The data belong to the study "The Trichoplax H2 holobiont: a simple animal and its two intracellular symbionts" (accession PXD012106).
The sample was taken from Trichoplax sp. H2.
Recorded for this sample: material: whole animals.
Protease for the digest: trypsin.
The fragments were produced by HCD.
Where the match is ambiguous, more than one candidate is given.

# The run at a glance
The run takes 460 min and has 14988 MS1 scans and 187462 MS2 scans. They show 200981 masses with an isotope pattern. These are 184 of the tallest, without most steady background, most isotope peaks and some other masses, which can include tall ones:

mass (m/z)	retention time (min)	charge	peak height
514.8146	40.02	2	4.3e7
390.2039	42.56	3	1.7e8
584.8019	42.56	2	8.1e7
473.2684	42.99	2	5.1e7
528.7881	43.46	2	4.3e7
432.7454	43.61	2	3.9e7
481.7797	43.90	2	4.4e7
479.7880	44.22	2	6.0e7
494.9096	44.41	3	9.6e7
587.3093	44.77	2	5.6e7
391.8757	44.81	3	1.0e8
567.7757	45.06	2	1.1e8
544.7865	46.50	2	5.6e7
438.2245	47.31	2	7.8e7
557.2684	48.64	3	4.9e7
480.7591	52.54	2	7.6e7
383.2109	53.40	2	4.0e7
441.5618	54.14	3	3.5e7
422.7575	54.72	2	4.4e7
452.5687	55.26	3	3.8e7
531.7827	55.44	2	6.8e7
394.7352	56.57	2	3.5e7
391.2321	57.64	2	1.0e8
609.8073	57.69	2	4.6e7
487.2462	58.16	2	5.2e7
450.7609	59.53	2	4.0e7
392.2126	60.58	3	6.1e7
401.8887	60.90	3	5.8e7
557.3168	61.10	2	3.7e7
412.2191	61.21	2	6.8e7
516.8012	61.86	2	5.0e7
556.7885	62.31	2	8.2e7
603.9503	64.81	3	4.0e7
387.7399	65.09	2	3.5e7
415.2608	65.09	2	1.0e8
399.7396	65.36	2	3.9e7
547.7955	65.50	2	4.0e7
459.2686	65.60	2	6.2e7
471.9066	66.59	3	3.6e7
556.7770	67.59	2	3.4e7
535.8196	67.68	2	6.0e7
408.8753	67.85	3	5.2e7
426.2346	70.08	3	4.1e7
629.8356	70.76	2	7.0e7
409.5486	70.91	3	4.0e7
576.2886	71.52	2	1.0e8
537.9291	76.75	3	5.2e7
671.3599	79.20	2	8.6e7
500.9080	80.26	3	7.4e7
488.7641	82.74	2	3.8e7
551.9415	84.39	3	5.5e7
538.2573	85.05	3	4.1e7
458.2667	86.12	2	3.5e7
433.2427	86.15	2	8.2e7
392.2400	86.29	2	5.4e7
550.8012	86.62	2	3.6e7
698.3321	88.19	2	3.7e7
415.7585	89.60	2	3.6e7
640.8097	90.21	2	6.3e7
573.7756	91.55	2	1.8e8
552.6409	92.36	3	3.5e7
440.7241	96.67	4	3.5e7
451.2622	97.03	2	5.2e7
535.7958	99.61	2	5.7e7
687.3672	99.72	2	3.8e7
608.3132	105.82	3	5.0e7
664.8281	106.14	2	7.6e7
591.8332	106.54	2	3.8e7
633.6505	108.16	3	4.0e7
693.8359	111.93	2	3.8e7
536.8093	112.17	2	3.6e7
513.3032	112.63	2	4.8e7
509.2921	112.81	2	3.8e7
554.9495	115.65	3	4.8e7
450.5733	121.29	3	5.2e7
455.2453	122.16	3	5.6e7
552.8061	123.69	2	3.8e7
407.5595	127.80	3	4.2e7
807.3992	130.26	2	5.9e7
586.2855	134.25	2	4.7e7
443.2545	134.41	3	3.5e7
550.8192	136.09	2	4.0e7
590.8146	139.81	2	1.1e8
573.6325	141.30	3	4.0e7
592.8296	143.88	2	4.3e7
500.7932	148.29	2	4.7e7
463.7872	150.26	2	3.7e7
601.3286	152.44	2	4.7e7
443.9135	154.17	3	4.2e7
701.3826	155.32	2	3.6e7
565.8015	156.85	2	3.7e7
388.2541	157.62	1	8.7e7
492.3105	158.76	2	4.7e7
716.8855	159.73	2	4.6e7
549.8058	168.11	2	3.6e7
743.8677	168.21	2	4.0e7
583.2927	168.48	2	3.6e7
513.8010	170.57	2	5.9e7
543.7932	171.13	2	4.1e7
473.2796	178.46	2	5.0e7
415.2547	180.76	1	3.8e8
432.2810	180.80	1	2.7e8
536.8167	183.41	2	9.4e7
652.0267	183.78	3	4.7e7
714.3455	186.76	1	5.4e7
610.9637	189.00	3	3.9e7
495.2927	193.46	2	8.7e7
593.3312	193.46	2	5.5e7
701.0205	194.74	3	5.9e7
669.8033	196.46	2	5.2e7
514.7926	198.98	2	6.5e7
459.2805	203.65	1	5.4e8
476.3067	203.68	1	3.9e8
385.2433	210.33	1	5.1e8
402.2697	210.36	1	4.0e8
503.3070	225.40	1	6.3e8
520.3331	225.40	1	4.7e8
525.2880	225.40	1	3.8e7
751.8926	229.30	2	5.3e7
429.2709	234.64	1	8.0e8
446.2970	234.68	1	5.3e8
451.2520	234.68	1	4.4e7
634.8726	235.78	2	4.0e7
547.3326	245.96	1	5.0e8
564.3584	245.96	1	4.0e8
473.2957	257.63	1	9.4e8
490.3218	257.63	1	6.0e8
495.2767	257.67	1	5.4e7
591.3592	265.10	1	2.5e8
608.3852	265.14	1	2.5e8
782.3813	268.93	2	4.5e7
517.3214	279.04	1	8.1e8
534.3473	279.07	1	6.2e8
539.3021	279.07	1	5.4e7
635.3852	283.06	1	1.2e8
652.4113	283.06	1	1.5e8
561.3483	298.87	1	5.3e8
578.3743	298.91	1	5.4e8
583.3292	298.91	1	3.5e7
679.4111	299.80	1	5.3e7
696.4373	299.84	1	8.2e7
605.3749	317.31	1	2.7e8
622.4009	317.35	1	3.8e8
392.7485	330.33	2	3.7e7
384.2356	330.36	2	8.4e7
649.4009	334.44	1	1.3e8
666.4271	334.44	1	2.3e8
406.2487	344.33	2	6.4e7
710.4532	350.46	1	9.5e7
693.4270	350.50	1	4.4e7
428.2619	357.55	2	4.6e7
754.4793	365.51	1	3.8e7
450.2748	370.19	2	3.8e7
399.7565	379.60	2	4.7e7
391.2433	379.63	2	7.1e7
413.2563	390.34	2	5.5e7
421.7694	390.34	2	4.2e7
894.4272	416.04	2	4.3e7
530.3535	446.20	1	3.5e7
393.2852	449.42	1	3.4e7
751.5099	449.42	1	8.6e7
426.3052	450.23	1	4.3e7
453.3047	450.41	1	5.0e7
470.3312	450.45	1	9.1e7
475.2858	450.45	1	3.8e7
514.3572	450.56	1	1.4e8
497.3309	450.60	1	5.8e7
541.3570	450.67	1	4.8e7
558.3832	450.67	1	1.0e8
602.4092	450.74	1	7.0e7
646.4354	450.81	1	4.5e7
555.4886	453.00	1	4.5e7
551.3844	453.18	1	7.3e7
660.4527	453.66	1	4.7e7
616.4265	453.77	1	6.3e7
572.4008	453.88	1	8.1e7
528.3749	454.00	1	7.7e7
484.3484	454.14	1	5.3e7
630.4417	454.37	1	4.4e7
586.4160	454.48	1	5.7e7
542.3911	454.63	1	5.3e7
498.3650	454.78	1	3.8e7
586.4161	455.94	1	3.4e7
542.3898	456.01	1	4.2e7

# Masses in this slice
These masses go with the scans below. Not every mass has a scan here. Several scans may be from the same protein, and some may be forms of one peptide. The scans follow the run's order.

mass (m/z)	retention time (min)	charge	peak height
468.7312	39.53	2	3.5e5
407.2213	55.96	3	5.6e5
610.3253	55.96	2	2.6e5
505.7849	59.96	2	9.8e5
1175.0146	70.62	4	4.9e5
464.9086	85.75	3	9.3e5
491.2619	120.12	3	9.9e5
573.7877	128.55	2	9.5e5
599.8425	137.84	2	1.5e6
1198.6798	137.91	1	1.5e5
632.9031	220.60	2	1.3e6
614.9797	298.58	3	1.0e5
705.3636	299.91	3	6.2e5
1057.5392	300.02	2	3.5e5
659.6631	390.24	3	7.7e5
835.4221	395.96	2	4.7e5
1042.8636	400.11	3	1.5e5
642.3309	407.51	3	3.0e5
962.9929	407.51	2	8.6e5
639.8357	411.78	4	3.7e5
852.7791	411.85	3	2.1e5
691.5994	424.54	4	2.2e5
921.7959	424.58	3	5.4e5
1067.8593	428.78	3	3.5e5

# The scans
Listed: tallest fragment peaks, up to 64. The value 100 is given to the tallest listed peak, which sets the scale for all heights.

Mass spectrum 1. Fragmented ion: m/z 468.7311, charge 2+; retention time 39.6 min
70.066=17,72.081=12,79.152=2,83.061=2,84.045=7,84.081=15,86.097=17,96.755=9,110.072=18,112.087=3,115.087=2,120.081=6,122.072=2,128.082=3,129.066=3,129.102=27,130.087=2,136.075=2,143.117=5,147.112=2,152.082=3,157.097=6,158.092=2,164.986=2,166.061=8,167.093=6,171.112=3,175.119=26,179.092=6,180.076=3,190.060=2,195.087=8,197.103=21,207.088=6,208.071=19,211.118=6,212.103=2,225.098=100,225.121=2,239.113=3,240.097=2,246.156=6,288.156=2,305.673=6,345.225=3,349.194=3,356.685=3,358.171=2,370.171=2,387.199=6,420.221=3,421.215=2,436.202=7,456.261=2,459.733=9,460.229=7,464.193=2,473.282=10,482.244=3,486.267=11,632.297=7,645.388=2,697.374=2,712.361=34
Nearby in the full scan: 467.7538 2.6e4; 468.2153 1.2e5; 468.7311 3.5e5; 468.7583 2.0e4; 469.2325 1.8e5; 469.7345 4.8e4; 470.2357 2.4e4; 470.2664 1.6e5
Proposed peptide: SHPEVPDR
Reliability: 95%
Ion assignments: 225.098 b2; 712.361 y6; 175.119 y1; 197.103 a2; 110.072 H immonium; 70.066 P immonium; 72.081 V immonium; 486.267 y4; 84.045 E-H2O immonium; 207.088 b2-H2O; 387.199 y3; 356.685 y6 2+; 112.087 R-NH3 immonium; 370.171 y3-NH3; 158.092 y1-NH3

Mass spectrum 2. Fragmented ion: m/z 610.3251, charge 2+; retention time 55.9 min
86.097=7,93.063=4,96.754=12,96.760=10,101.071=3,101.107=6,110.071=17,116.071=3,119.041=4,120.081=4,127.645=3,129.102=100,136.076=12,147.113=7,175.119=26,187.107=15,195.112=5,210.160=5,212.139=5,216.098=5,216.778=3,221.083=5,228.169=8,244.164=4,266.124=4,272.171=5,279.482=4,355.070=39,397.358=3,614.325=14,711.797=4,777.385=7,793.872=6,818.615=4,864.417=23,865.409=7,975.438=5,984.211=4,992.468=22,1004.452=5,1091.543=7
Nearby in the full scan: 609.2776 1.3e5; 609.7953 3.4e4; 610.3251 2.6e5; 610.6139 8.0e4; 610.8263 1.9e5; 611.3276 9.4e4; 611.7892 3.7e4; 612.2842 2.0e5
Proposed peptide: KVQSYPNIDR
Reliability: 99%
Ion assignments: 175.119 y1; 864.417 y7; 992.468 y8; 614.325 y5; 136.076 Y immonium; 228.169 b2; 1091.543 y9; 86.097 L/I immonium; 777.385 y6; 101.107 a1; 210.160 b2-H2O; 101.071 Q immonium

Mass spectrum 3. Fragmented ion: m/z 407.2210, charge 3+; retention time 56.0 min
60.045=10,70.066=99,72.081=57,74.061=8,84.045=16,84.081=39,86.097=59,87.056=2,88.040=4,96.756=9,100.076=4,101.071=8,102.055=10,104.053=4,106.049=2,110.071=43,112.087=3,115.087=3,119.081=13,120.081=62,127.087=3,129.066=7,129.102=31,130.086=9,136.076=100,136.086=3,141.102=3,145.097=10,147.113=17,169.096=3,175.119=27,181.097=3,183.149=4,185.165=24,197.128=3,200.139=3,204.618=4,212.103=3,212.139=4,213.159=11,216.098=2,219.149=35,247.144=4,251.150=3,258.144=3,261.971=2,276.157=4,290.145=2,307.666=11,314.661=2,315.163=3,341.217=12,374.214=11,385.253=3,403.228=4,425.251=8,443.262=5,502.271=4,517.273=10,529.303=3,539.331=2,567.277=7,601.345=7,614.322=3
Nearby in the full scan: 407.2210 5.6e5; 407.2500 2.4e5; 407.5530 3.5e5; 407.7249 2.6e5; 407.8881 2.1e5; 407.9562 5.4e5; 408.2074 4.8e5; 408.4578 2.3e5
Proposed peptide: KVQSYPNIDR
Reliability: 95%
Ion assignments: 136.076 Y immonium; 70.066 P immonium; 86.097 L/I immonium; 72.081 V immonium; 84.081 K-NH3 immonium; 175.119 y1; 84.045 Q-NH3 immonium; 307.666 y5 2+; 60.045 S immonium; 517.273 y4; 425.251 b4-H2O; 101.071 Q immonium; 443.262 b4; 403.228 y3; 88.040 D immonium; 212.103 PN internal; 614.322 y5; 315.163 VQS internal; 112.087 R-NH3 immonium; 290.145 y2; 216.098 QS internal; 87.056 N immonium

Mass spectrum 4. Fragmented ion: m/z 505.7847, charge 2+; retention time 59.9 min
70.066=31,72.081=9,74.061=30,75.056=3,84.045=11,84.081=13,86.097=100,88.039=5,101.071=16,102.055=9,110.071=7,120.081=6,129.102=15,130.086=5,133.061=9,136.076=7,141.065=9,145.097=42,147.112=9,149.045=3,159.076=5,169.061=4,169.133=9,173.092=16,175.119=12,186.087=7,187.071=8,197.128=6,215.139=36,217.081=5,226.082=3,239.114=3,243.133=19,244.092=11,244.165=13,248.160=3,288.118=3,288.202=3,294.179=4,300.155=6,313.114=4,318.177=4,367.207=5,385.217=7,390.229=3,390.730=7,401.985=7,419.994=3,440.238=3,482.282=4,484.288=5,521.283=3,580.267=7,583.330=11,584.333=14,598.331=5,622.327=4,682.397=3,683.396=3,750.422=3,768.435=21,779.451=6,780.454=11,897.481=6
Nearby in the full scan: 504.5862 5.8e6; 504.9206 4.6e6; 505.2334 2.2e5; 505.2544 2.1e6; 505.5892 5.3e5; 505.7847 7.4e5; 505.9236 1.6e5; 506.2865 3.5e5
Proposed peptide: IEGLNVHTK
Reliability: 99%
Ion assignments: 86.097 L/I immonium; 215.139 a2; 74.061 T immonium; 768.435 y7; 243.133 b2; 129.102 y1-H2O; 84.081 K-NH3 immonium; 84.045 E-H2O immonium; 102.055 E immonium; 147.112 y1; 72.081 V immonium; 110.071 H immonium; 385.217 y3; 897.481 y8; 300.155 b3; 367.207 y3-H2O; 484.288 y4; 598.331 y5; 130.086 y1-NH3; 248.160 y2; 440.238 y8-H2O 2+; 750.422 y7-H2O
Probable co-eluting peptide: TADQSETPVTGHIR/3 at m/z 504.59, with 173.092 b2; 175.119 y1; 288.118 b3; 288.202 y2; 482.282 y4; 583.330 y5; 682.397 y6; 779.451 y7

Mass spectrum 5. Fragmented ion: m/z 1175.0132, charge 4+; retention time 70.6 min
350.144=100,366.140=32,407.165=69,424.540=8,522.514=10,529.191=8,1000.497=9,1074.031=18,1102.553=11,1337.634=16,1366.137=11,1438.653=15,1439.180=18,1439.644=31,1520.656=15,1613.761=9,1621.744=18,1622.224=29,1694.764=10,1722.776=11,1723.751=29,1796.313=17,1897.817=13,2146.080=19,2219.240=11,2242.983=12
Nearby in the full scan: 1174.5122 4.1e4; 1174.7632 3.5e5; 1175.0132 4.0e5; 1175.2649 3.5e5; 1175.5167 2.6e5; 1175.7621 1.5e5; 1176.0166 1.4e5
Proposed peptide: no peptide assigned

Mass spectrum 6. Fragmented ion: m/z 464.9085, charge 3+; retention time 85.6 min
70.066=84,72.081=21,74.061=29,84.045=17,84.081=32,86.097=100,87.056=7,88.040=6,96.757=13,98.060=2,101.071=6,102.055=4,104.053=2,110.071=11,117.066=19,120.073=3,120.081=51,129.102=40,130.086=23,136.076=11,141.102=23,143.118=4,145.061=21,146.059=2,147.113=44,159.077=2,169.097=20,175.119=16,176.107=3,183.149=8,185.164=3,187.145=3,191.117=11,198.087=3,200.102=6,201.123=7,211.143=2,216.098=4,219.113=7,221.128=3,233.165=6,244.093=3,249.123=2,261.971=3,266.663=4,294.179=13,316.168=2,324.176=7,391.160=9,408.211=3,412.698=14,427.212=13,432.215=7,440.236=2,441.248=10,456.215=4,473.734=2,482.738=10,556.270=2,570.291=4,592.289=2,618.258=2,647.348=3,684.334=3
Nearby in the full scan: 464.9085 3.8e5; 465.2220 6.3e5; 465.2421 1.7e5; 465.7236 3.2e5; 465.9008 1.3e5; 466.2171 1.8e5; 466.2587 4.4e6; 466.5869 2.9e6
Proposed peptide: LPAFTTDDTQKR
Reliability: 98%
Ion assignments: 86.097 L/I immonium; 70.066 P immonium; 120.081 F immonium; 84.081 K-NH3 immonium; 74.061 T immonium; 84.045 Q-NH3 immonium; 175.119 y1; 427.212 y11 3+; 482.738 y8 2+; 183.149 a2; 324.176 y5 2+; 432.215 y7 2+; 88.040 D immonium; 101.071 Q immonium; 266.663 y4 2+; 647.348 y5; 556.270 y9 2+; 473.734 y8-H2O 2+; 211.143 b2; 316.168 PAF internal

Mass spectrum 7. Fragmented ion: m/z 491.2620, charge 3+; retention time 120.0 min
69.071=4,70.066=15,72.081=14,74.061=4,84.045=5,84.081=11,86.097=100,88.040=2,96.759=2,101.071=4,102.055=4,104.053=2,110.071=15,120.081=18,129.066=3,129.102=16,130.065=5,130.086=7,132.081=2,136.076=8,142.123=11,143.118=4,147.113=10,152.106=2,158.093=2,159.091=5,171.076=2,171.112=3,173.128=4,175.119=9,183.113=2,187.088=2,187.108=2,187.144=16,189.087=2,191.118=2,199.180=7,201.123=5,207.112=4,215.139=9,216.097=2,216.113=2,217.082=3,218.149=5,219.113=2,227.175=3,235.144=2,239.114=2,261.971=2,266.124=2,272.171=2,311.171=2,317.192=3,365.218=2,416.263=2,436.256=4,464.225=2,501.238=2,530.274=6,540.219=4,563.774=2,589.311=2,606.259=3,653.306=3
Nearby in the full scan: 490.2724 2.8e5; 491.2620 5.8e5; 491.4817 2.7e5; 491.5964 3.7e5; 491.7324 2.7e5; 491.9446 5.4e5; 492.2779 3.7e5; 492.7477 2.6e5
Proposed peptide: ITPTHQMNIAFAK
Reliability: 99%
Ion assignments: 86.097 L/I immonium; 120.081 F immonium; 187.144 a2; 129.102 y1-H2O; 70.066 P immonium; 110.071 H immonium; 84.081 K-NH3 immonium; 147.113 y1; 215.139 b2; 130.086 y1-NH3; 530.274 y9 2+; 84.045 Q-NH3 immonium; 201.123 y2-NH3; 218.149 y2; 74.061 y1 2+; 436.256 y4; 101.071 Q immonium; 191.118 AF-CO internal; 365.218 y3; 239.114 TH internal; 183.113 y3 2+; 464.225 PTHQ internal; 219.113 AF internal; 266.124 HQ internal; 104.053 M immonium

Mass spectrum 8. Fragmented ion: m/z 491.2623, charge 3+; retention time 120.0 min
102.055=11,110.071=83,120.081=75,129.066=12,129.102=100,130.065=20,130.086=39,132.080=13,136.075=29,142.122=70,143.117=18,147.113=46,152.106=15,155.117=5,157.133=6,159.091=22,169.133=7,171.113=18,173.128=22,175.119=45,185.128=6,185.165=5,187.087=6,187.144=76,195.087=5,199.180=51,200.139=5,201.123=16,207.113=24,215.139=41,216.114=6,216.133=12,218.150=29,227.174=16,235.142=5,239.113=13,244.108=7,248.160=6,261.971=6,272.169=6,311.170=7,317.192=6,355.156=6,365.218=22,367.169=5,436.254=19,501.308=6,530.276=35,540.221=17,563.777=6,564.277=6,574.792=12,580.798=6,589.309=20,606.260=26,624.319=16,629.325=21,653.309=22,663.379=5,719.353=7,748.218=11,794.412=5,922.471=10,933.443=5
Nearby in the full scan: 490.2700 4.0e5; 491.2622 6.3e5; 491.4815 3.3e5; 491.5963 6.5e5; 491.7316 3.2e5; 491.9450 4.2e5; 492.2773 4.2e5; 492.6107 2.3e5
Same precursor as scan 7 and at about the same time. Recurring here: scan 7's b2, y1, y2, y3, y4 and y9 2+.
Proposed peptide: ITPTHQMNIAFAK
Reliability: 99%
Ion assignments: 129.102 y1-H2O; 110.071 H immonium; 187.144 a2; 120.081 F immonium; 147.113 y1; 215.139 b2; 130.086 y1-NH3; 530.276 y9 2+; 218.150 y2; 365.218 y3; 629.325 y11 2+; 436.254 y4; 201.123 y2-NH3; 239.113 TH internal; 922.471 y8; 580.798 y10 2+; 185.128 IA internal; 157.133 IA-CO internal; 663.379 y6; 200.139 y2-H2O; 367.169 THQ internal

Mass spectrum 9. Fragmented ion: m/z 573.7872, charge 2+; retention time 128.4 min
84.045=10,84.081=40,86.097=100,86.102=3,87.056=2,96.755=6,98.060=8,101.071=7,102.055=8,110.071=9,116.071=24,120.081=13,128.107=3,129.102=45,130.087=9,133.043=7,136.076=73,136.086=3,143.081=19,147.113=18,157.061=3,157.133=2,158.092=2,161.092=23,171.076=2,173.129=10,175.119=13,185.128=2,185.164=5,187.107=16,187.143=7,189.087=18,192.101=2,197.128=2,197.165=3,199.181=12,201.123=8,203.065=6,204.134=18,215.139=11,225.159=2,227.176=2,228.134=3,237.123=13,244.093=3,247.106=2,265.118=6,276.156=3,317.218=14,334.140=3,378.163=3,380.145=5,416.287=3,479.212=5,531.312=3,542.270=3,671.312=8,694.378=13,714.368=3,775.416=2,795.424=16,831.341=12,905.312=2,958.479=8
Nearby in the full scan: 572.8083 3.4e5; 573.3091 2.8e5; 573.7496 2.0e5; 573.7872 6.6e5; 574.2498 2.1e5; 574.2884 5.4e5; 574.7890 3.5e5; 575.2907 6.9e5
Proposed peptide: STYTYDVIGK
Reliability: 99%
Ion assignments: 86.097 L/I immonium; 136.076 Y immonium; 129.102 y1-H2O; 84.081 K-NH3 immonium; 161.092 a2; 189.087 b2; 147.113 y1; 204.134 y2; 187.107 y2-NH3; 795.424 y7; 317.218 y3; 694.378 y6; 237.123 TY-CO internal; 130.087 y1-NH3; 958.479 y8; 265.118 TY internal; 479.212 TYDV internal; 380.145 TYD internal; 334.140 b3-H2O; 416.287 y4; 531.312 y5; 378.163 YDV internal; 247.106 TY-H2O internal; 171.076 b2-H2O

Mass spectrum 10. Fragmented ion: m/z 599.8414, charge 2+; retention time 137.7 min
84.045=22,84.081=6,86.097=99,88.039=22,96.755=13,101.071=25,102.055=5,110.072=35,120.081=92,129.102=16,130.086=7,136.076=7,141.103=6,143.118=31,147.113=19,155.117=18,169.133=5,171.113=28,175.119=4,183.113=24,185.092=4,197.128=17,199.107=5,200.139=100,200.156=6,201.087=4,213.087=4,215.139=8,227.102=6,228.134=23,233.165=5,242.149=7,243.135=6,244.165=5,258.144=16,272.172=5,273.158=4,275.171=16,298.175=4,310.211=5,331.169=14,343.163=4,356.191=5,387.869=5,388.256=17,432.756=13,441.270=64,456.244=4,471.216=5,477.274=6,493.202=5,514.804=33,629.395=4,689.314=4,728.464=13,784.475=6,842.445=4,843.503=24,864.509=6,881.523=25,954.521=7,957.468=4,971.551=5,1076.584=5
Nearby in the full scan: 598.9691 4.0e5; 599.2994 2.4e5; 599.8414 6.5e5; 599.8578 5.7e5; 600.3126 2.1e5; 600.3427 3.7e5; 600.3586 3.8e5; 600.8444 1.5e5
Proposed peptide: NLQDVQIIQK
Reliability: 99%
Ion assignments: 200.139 a2; 86.097 L/I immonium; 101.071 Q immonium; 843.503 y7; 228.134 b2; 84.045 Q-NH3 immonium; 88.039 D immonium; 147.113 y1; 388.256 y3; 275.171 y2; 129.102 y1-H2O; 258.144 y2-NH3; 728.464 y6; 130.086 y1-NH3; 954.521 y8-NH3; 477.274 y8-H2O 2+; 84.081 K-NH3 immonium; 356.191 b3; 971.551 y8; 471.216 b4; 343.163 QDV internal; 629.395 y5; 456.244 LQDV internal

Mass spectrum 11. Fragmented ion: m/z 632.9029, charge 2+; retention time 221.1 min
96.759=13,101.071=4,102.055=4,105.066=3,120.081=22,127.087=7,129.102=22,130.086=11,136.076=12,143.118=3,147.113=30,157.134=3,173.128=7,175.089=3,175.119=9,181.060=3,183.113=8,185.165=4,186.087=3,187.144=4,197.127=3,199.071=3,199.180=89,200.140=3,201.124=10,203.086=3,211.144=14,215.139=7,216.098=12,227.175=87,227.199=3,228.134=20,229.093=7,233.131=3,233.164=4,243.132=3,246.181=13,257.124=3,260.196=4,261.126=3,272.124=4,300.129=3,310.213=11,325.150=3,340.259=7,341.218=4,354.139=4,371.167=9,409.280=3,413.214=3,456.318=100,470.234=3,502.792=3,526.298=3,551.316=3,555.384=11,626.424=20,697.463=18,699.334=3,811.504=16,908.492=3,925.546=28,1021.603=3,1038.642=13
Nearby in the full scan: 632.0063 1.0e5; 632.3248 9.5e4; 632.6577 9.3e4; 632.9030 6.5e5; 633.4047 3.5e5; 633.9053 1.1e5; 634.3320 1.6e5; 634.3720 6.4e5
Proposed peptide: ILLNNAAVPLVK
Reliability: 99%
Ion assignments: 456.318 y4; 199.180 a2; 227.175 b2; 147.113 y1; 925.546 y9; 129.102 y1-H2O; 626.424 y6; 228.134 LN internal; 697.463 y7; 811.504 y8; 211.144 PL internal; 246.181 y2; 130.086 y1-NH3; 310.213 VPL internal; 555.384 y5; 371.167 NNAA internal; 340.259 b3; 229.093 NN internal; 341.218 LLN internal; 200.140 LN-CO internal; 300.129 NNA internal; 257.124 NAA internal; 409.280 VPLV internal; 413.214 LNNA internal; 1021.603 y10-NH3; 186.087 NA internal; 197.127 VP internal; 551.316 b5-NH3

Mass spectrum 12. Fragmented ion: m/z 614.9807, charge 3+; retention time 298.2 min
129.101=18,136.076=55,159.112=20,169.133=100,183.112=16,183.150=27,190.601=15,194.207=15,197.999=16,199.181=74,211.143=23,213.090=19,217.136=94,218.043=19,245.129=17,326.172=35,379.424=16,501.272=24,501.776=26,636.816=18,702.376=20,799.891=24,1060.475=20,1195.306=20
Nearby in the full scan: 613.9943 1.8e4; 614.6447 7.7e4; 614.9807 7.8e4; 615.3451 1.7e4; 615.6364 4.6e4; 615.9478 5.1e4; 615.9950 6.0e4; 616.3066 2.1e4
Proposed peptide: unknown

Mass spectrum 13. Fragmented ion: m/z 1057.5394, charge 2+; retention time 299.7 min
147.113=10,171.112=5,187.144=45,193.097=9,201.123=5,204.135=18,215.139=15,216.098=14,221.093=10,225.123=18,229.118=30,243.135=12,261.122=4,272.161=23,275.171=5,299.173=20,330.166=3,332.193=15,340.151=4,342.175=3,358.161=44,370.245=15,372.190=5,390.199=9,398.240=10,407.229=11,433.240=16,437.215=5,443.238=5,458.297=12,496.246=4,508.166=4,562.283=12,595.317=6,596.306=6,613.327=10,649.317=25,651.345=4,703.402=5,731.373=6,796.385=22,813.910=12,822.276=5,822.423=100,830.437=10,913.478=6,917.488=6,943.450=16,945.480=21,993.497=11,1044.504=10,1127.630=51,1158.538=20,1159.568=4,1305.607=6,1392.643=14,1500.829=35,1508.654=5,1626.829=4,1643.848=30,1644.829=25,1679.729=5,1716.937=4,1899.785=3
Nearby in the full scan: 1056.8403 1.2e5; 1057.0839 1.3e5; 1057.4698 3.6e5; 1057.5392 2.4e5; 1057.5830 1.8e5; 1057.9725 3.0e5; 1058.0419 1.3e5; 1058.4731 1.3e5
Proposed peptide: (ac)-SIDIPPNQTLYVNNLNEK
Reliability: 90%
Ion assignments: 822.423 y14 2+; 358.161 b3; 1643.848 y14; 225.123 b2-H2O; 215.139 a2; 813.910 y14-NH3 2+; 243.135 b2; 993.497 y8; 830.437 y7; 147.113 y1; 390.199 y3; 595.317 y10-H2O 2+; 731.373 y6; 437.215 PPNQ internal; 372.190 y3-H2O; 340.151 b3-H2O; 651.345 PPNQTL internal; 1626.829 y14-NH3; 330.166 a3; 342.175 NNL internal
Probable co-eluting peptide: AVAGVNTPYIPIDVSASPLTK/2 at m/z 1057.08, with 171.112 b2; 299.173 b4; 398.240 b5; 458.297 y4; 613.327 b7; 703.402 y7; 917.488 y9; 1127.630 y11; 1500.829 y14

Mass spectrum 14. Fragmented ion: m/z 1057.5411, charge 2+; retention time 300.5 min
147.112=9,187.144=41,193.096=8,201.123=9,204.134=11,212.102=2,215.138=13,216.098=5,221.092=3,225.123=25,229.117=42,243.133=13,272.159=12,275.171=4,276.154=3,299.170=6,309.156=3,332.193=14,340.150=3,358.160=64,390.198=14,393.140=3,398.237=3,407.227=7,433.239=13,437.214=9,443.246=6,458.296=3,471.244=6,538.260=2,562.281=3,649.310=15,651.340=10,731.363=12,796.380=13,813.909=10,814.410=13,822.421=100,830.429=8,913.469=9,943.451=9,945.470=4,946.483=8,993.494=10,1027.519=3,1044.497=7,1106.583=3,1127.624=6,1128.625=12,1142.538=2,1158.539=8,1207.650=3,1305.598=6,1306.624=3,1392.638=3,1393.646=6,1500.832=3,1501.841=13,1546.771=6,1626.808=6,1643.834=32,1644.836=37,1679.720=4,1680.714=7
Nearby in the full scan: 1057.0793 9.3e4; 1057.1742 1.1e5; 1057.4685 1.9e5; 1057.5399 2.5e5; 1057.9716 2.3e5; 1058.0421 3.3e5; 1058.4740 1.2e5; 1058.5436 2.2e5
Same precursor as scan 13. Recurring here: scan 13's b3, y1, y3, y6, y7, y8, y14 and y14 2+.
Proposed peptide: (ac)-SIDIPPNQTLYVNNLNEK
Reliability: 99%
Ion assignments: 822.421 y14 2+; 358.160 b3; 229.117 ID internal; 1644.836 y14 iso1; 1643.834 y14; 225.123 b2-H2O; 390.198 y3; 814.410 y14-NH3 2+ iso1; 243.133 b2; 215.138 a2; 731.363 y6; 993.494 y8; 651.340 PPNQTL internal; 813.909 y14-NH3 2+; 147.112 y1; 201.123 ID-CO internal; 437.214 PPNQ internal; 830.429 y7; 1626.808 y14-NH3; 443.246 a4; 1546.771 y13; 471.244 b4; 309.156 PPN internal; 276.154 y2; 340.150 b3-H2O; 1106.583 y9; 538.260 PPNQT internal; 212.102 PN internal
Probable co-eluting peptide: AVAGVNTPYIPIDVSASPLTK/2 at m/z 1057.08, with 299.170 b4; 398.237 b5; 458.296 y4; 1127.624 y11; 1500.832 y14

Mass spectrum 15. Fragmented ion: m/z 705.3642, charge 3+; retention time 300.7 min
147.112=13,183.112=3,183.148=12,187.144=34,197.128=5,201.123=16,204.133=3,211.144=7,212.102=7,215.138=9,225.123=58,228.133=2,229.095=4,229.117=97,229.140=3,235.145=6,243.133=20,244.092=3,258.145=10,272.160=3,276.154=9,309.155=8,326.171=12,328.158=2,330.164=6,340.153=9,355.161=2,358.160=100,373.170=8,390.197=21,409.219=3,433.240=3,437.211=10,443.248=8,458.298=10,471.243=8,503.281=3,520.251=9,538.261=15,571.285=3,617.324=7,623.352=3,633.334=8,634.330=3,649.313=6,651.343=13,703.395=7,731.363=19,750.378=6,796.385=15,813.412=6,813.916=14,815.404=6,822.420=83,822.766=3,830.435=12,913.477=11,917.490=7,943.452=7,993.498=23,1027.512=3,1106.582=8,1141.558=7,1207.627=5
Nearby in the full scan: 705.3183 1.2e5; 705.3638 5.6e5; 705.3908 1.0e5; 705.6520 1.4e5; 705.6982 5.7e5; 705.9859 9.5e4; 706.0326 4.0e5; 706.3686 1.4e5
Same neutral mass as scan 14, at another charge and at about the same time. Recurring here: scan 14's y1, y2, y3, y6, y7, y8, y9 and y14 2+.
Proposed peptide: (ac)-SIDIPPNQTLYVNNLNEK
Reliability: 99%
Ion assignments: 358.160 b3; 229.117 ID internal; 822.420 y14 2+; 225.123 b2-H2O; 993.498 y8; 390.197 y3; 243.133 b2; 731.363 y6; 201.123 ID-CO internal; 538.261 PPNQT internal; 651.343 PPNQTL internal; 147.112 y1; 326.171 DIP internal; 830.435 y7; 183.148 IP-CO internal; 258.145 y2-H2O; 437.211 PPNQ internal; 215.138 a2; 340.153 b3-H2O; 276.154 y2; 309.155 PPN internal; 373.170 y3-NH3; 1106.582 y9; 443.248 a4; 471.243 b4; 212.102 PN internal; 211.144 IP internal; 617.324 y5; 330.164 a3; 813.412 y7-NH3; 1207.627 y10; 244.092 NE internal; 503.281 y4; 228.133 NL internal; 328.158 VNN internal

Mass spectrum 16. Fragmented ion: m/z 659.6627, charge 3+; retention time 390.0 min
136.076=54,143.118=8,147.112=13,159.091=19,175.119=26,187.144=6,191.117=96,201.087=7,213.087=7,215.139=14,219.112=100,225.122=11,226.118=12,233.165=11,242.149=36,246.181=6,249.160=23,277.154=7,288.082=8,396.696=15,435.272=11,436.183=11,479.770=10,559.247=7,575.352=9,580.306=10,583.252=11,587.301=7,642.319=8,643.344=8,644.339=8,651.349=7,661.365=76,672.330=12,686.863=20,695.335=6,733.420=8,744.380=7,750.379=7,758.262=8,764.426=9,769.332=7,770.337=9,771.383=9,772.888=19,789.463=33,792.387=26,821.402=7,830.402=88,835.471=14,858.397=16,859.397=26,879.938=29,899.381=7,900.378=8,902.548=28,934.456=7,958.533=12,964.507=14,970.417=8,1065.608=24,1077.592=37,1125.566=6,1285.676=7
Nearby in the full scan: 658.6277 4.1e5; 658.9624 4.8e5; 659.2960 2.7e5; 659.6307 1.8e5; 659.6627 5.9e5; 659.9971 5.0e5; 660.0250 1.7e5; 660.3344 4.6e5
Proposed peptide: unidentified
Several fragments fit a peptide of similar m/z: LRQDETDFAEWFC(cam)EK/3 at m/z 658.63, with 147.112 y1; 436.183 y3; 583.252 y4; 642.319 b5; 769.332 y5; 858.397 b7

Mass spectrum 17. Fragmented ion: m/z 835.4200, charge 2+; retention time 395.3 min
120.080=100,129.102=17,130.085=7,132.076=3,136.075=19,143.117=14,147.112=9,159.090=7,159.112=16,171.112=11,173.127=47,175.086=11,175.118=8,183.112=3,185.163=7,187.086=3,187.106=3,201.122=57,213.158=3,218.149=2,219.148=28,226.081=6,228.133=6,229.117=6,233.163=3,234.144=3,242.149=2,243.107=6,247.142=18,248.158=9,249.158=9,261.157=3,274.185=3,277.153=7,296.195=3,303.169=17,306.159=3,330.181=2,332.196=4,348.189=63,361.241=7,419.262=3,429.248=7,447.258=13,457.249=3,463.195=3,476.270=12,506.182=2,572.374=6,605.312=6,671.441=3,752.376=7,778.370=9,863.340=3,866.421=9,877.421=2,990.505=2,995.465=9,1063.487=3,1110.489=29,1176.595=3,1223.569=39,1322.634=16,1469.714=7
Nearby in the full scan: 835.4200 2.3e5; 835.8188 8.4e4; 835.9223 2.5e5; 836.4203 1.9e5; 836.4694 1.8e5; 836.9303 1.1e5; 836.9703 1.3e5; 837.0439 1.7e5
Proposed peptide: SLFVLDENFEDLTK
Reliability: 99%
Ion assignments: 120.080 F immonium; 348.189 b3; 201.122 b2; 173.127 a2; 1223.569 y10; 1110.489 y9; 219.148 FV-CO internal; 247.142 FV internal; 129.102 y1-H2O; 1322.634 y11; 447.258 b4; 476.270 y4; 248.158 y2; 866.421 y7; 995.465 y8; 147.112 y1; 752.376 y6; 1469.714 y12; 185.163 VL-CO internal; 130.085 y1-NH3; 361.241 y3; 429.248 b4-H2O; 605.312 y5; 229.117 LD internal; 233.163 LF-CO internal; 261.157 LF internal; 419.262 a4; 183.112 b2-H2O; 213.158 VL internal; 506.182 DENF internal; 330.181 b3-H2O

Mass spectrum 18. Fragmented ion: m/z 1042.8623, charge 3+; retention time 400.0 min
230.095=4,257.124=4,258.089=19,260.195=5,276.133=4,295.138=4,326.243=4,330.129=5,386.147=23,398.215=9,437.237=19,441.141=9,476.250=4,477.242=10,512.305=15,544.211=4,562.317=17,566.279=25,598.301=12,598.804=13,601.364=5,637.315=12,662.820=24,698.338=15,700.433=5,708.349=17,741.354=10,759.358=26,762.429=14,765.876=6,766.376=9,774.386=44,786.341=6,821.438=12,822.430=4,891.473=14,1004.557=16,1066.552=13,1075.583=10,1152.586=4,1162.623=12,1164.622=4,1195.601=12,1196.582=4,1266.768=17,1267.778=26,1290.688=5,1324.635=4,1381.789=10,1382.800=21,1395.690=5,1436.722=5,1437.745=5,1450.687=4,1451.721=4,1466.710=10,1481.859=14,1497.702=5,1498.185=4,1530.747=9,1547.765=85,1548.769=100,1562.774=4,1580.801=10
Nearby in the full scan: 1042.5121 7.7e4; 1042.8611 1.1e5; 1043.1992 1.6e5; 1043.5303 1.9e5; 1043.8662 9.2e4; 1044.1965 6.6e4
Proposed peptide: VLLGESC(cam)PPLEEAAIPC(cam)QSALESISNTLK
Reliability: 99%
Ion assignments: 1548.769 y14 iso1; 1547.765 y14; 774.386 y14 2+; 759.358 b7; 566.279 PPLEE internal; 386.147 PC(cam)Q internal; 258.089 C(cam)P internal; 437.237 y8-H2O 2+; 562.317 y5; 1004.557 y9; 512.305 b5; 891.473 y8; 762.429 y7; 1066.552 b10; 637.315 PPLEEA internal; 1162.623 y11; 1195.601 b11; 1466.710 b14; 1075.583 y10; 741.354 b7-H2O; 1530.747 y14-NH3; 766.376 y14-NH3 2+ iso1; 765.876 y14-NH3 2+; 260.195 y2; 1290.688 y12; 330.129 EEA internal; 230.095 C(cam)P-CO internal; 326.243 b3; 1324.635 b12

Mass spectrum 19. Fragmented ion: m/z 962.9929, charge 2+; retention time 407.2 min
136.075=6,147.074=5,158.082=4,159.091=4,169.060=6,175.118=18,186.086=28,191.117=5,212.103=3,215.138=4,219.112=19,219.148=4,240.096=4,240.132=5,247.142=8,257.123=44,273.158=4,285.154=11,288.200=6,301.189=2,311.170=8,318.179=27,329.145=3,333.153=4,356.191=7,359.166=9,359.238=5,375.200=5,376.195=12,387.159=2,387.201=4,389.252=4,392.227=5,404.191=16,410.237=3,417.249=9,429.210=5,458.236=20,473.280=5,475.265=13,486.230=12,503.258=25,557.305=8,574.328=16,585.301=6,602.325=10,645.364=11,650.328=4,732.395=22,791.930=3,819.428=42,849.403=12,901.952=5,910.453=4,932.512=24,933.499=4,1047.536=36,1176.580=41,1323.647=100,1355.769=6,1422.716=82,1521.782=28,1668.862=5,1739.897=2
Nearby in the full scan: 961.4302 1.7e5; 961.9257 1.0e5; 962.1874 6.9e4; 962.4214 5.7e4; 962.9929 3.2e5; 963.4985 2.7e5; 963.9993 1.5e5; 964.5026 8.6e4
Proposed peptide: GQAFVVFEDISSATNALR
Reliability: 99%
Ion assignments: 1323.647 y12; 1422.716 y13; 257.123 b3; 819.428 y8; 1176.580 y11; 1047.536 y10; 186.086 b2; 1521.782 y14; 318.179 AFV internal; 503.258 b5; 932.512 y9; 732.395 y7; 219.112 AF internal; 175.118 y1; 574.328 y5; 404.191 b4; 475.265 a5; 376.195 a4; 486.230 b5-NH3; 645.364 y6; 602.325 b6; 417.249 AFVV internal; 557.305 y5-NH3; 247.142 FV internal; 169.060 b2-NH3; 288.200 y2; 585.301 b6-NH3; 473.280 y4; 191.117 AF-CO internal; 1668.862 y15; 359.238 y3; 219.148 FV-CO internal; 240.096 b3-NH3; 1739.897 y16

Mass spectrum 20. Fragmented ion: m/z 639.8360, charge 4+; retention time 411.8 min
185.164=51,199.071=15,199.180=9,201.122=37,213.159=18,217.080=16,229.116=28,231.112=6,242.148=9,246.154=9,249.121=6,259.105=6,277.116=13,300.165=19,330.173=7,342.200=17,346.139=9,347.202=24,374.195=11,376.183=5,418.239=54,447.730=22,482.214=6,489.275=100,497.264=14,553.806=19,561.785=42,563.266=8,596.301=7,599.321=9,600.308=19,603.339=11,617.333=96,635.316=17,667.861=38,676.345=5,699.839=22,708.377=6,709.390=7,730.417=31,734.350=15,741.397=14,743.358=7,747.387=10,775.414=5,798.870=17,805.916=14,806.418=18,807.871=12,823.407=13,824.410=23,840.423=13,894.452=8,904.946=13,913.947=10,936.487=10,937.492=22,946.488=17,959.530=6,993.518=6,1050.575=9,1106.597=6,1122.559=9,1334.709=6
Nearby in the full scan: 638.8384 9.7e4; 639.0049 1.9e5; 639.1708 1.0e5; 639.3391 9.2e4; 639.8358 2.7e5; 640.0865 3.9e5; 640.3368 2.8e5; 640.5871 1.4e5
Proposed peptide: LVPGRHDIAFVEFESEIQAATAR
Reliability: 99%
Ion assignments: 489.275 y5; 617.333 y6; 418.239 y4; 185.164 a2; 667.861 b12 2+; 201.122 DI-CO internal; 730.417 y7; 229.116 DI internal; 347.202 y3; 600.308 y6-NH3; 300.165 y6-H2O 2+; 553.806 b10 2+; 806.418 b14 2+ iso1; 213.159 b2; 946.488 y9; 217.080 ES internal; 199.071 ES-H2O internal; 805.916 b14 2+; 741.397 b13 2+; 840.423 b15-H2O 2+; 904.946 b16-H2O 2+; 277.116 EF internal; 603.339 b11 2+; 913.947 b16 2+; 242.148 IQ internal; 246.154 y2; 599.321 y6-H2O; 563.266 PGRHD internal; 330.173 y3-NH3; 1334.709 b12; 1106.597 b10; 249.121 EF-CO internal; 259.105 EF-H2O internal; 959.530 b9; 676.345 PGRHDI internal; 376.183 FVE internal; 775.414 b7

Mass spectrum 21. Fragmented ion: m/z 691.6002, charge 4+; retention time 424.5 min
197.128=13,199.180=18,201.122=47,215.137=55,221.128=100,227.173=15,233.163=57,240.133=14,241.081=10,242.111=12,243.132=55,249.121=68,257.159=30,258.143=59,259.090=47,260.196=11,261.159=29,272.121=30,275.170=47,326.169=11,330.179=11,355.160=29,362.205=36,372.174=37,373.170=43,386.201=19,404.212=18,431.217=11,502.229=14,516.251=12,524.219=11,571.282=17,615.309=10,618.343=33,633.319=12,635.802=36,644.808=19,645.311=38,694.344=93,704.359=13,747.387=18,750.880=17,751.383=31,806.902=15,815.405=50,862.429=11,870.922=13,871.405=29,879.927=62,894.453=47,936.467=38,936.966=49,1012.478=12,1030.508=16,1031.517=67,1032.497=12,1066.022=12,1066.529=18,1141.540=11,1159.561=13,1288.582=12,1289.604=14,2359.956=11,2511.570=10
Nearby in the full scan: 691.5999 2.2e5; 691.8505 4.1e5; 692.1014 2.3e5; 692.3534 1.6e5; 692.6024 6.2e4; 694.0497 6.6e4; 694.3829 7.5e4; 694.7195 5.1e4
Proposed peptide: GDVTFLASTLEEIVEQHFETLEQK
Reliability: 99%
Ion assignments: 221.128 TF-CO internal; 694.344 y11 2+; 249.121 TF internal; 1031.517 y8; 879.927 y14 2+; 258.143 y2-NH3; 233.163 FL-CO internal; 215.137 TL internal; 243.132 LE internal; 815.405 y13 2+; 936.966 y15 2+ iso1; 201.122 VT internal; 275.170 y2; 259.090 EE internal; 894.453 y7; 373.170 b4; 936.467 y15 2+; 372.174 LEE internal; 362.205 TFL internal; 635.802 y10-H2O 2+; 618.343 y5; 751.383 y12 2+ iso1; 257.159 y2-H2O; 272.121 b3; 261.159 FL internal; 355.160 b4-H2O; 871.405 y14-NH3 2+; 644.808 y10 2+; 386.201 y3-H2O; 747.387 y6; 404.212 y3; 1066.529 y18 2+ iso1; 750.880 y12 2+; 571.282 y9-H2O 2+; 1030.508 y17 2+; 502.229 b5-H2O; 1159.561 y9; 704.359 b7; 197.128 TL-H2O internal; 870.922 y14-H2O 2+; 633.319 b6; 1066.022 y18 2+; 615.309 b6-H2O; 241.081 EE-H2O internal

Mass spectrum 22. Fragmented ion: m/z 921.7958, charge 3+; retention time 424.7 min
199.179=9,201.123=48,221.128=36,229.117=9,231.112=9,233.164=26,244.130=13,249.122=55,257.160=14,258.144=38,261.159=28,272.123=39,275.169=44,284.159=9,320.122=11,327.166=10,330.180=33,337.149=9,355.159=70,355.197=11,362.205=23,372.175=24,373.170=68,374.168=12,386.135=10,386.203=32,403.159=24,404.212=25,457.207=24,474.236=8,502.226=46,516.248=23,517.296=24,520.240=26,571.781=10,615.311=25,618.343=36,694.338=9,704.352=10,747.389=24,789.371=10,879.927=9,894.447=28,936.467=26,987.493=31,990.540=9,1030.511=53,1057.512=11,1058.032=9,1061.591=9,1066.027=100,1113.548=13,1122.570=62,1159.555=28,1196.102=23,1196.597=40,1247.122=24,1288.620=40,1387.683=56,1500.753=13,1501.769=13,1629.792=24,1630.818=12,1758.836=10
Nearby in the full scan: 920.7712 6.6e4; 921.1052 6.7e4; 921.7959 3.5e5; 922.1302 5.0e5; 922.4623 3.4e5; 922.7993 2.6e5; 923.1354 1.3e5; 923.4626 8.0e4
The same neutral mass as scan 21, in a different charge state and at about the same time. Shared peaks include that scan's y6, y7, y9, y11 2+, y14 2+, y15 2+, y17 2+ and y18 2+.
Proposed peptide: GDVTFLASTLEEIVEQHFETLEQK
Reliability: 99%
Ion assignments: 1066.027 y18 2+; 355.159 b4-H2O; 373.170 b4; 1122.570 y19 2+; 1387.683 y11; 249.122 TF internal; 1030.511 y17 2+; 201.123 VT internal; 502.226 b5-H2O; 275.169 y2; 1288.620 y10; 1196.597 y20 2+ iso1; 272.123 b3; 258.144 y2-NH3; 221.128 TF-CO internal; 618.343 y5; 386.203 y3-H2O; 261.159 FL internal; 1159.555 y9; 894.447 y7; 233.164 FL-CO internal; 520.240 b5; 936.467 y15 2+; 404.212 y3; 615.311 b6-H2O; 1629.792 y13; 517.296 y4; 372.175 LEE internal; 747.389 y6; 362.205 TFL internal; 1196.102 y20 2+; 257.160 y2-H2O; 244.130 a3; 1501.769 y12 iso1; 1113.548 y19-H2O 2+; 1500.753 y12; 1057.512 y18-NH3 2+; 571.781 y9-NH3 2+; 704.352 b7; 1758.836 y14; 229.117 VE internal; 231.112 TF-H2O internal; 694.338 y11 2+; 879.927 y14 2+

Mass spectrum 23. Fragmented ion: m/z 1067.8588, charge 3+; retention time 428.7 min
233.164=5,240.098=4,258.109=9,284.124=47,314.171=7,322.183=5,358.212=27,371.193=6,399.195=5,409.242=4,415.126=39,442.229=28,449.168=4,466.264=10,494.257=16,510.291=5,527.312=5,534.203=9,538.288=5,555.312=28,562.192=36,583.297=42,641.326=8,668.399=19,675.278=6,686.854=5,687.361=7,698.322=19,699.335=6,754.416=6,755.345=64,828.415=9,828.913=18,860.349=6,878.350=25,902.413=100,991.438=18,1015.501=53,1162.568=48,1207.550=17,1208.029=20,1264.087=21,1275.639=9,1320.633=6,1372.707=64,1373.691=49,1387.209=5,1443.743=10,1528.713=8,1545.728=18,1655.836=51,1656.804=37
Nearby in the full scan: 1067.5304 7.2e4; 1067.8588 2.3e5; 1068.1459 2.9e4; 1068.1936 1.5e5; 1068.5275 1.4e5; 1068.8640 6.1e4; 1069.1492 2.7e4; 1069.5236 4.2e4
Proposed peptide: ALEQILN(deam)GFESDNLPDAPLFIFGDFNFR isolated at M+1
Reliability: 80%
Other candidates: ALEQILNGFESDN(deam)LPDAPLFIFGDFNFR isolated at M+1 (confidence 10%)
Ion assignments, assuming the first: 902.413 y7; 1372.707 y11; 755.345 y6; 1015.501 y8; 1655.836 y14; 1162.568 y9; 284.124 PDA internal; 583.297 y4; 555.312 b5; 442.229 b4; 358.212 PLF internal; 668.399 b6; 698.322 y5; 1545.728 b14; 828.913 y14 2+ iso1; 494.257 PDAPL internal; 1443.743 y12; 258.109 EQ internal; 1275.639 y10; 828.415 y14 2+; 1528.713 b14-NH3; 641.326 PDAPLF internal; 314.171 b3; 687.361 y11 2+ iso1; 371.193 LEQ internal; 538.288 b5-NH3; 686.854 y11 2+; 322.183 y2; 449.168 N(deam)GFE internal; 240.098 EQ-H2O internal

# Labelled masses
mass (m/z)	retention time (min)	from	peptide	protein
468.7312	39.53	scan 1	SHPEVPDR	Histone deacetylase domain-containing protein (B3RWV4)
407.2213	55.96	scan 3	KVQSYPNIDR	Histone deacetylase domain-containing protein (B3RWV4)
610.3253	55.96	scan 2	KVQSYPNIDR	Histone deacetylase domain-containing protein (B3RWV4)
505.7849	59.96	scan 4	IEGLNVHTK	inositol-polyphosphate 5-phosphatase (B3S8V9)
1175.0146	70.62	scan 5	unassigned	-
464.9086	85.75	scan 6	LPAFTTDDTQKR	Histone deacetylase domain-containing protein (B3RWV4)
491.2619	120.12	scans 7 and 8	ITPTHQMNIAFAK	RRM domain-containing protein (B3RKP7)
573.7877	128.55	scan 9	STYTYDVIGK	inositol-polyphosphate 5-phosphatase (B3S8V9)
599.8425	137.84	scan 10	NLQDVQIIQK	inositol-polyphosphate 5-phosphatase (B3S8V9)
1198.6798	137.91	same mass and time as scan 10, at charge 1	NLQDVQIIQK	inositol-polyphosphate 5-phosphatase (B3S8V9)
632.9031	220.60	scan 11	ILLNNAAVPLVK	inositol-polyphosphate 5-phosphatase (B3S8V9)
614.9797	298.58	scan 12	unassigned	-
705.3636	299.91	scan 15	(ac)-SIDIPPNQTLYVNNLNEK	RRM domain-containing protein (B3RKP7)
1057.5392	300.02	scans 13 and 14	(ac)-SIDIPPNQTLYVNNLNEK	RRM domain-containing protein (B3RKP7)
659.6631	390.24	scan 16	unassigned	-
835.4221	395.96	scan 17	SLFVLDENFEDLTK	inositol-polyphosphate 5-phosphatase (B3S8V9)
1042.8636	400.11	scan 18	VLLGESC(cam)PPLEEAAIPC(cam)QSALESISNTLK	Histone deacetylase domain-containing protein (B3RWV4)
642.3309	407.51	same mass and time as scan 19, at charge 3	GQAFVVFEDISSATNALR	RRM domain-containing protein (B3RKP7)
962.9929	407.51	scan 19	GQAFVVFEDISSATNALR	RRM domain-containing protein (B3RKP7)
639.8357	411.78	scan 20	LVPGRHDIAFVEFESEIQAATAR	RRM domain-containing protein (B3RKP7)
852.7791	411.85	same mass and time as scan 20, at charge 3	LVPGRHDIAFVEFESEIQAATAR	RRM domain-containing protein (B3RKP7)
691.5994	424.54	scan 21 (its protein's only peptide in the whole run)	GDVTFLASTLEEIVEQHFETLEQK	NWD1/2-like winged helix-turn-helix domain-containing protein (B3RI55) (rests on one peptide)
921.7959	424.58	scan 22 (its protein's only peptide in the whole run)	GDVTFLASTLEEIVEQHFETLEQK	NWD1/2-like winged helix-turn-helix domain-containing protein (B3RI55) (rests on one peptide)
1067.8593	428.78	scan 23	ALEQILN(deam)GFESDNLPDAPLFIFGDFNFR isolated at M+1 (uncertain)	inositol-polyphosphate 5-phosphatase (B3S8V9)

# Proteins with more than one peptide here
- Scans 1, 2, 3, 6 and 18: 4 peptides of Histone deacetylase domain-containing protein (TRIADDRAFT_56890, B3RWV4, Trichoplax adhaerens). These scans cover residues 48-55, 181-190, 323-351 and 362-373 of its 432 residues.
- Scans 4, 9, 10, 11, 17 and 23: 6 peptides of inositol-polyphosphate 5-phosphatase (TRIADDRAFT_31282, B3S8V9, Trichoplax adhaerens). These scans cover residues 43-56, 86-104, 165-192, 250-261 and 266-275 of its 300 residues.
- Scans 7, 8, 13, 14, 15, 19 and 20: 4 peptides of RRM domain-containing protein (TRIADDRAFT_18899, B3RKP7, Trichoplax adhaerens). These scans cover residues 2-19, 52-69, 161-183 and 191-203 of its 204 residues.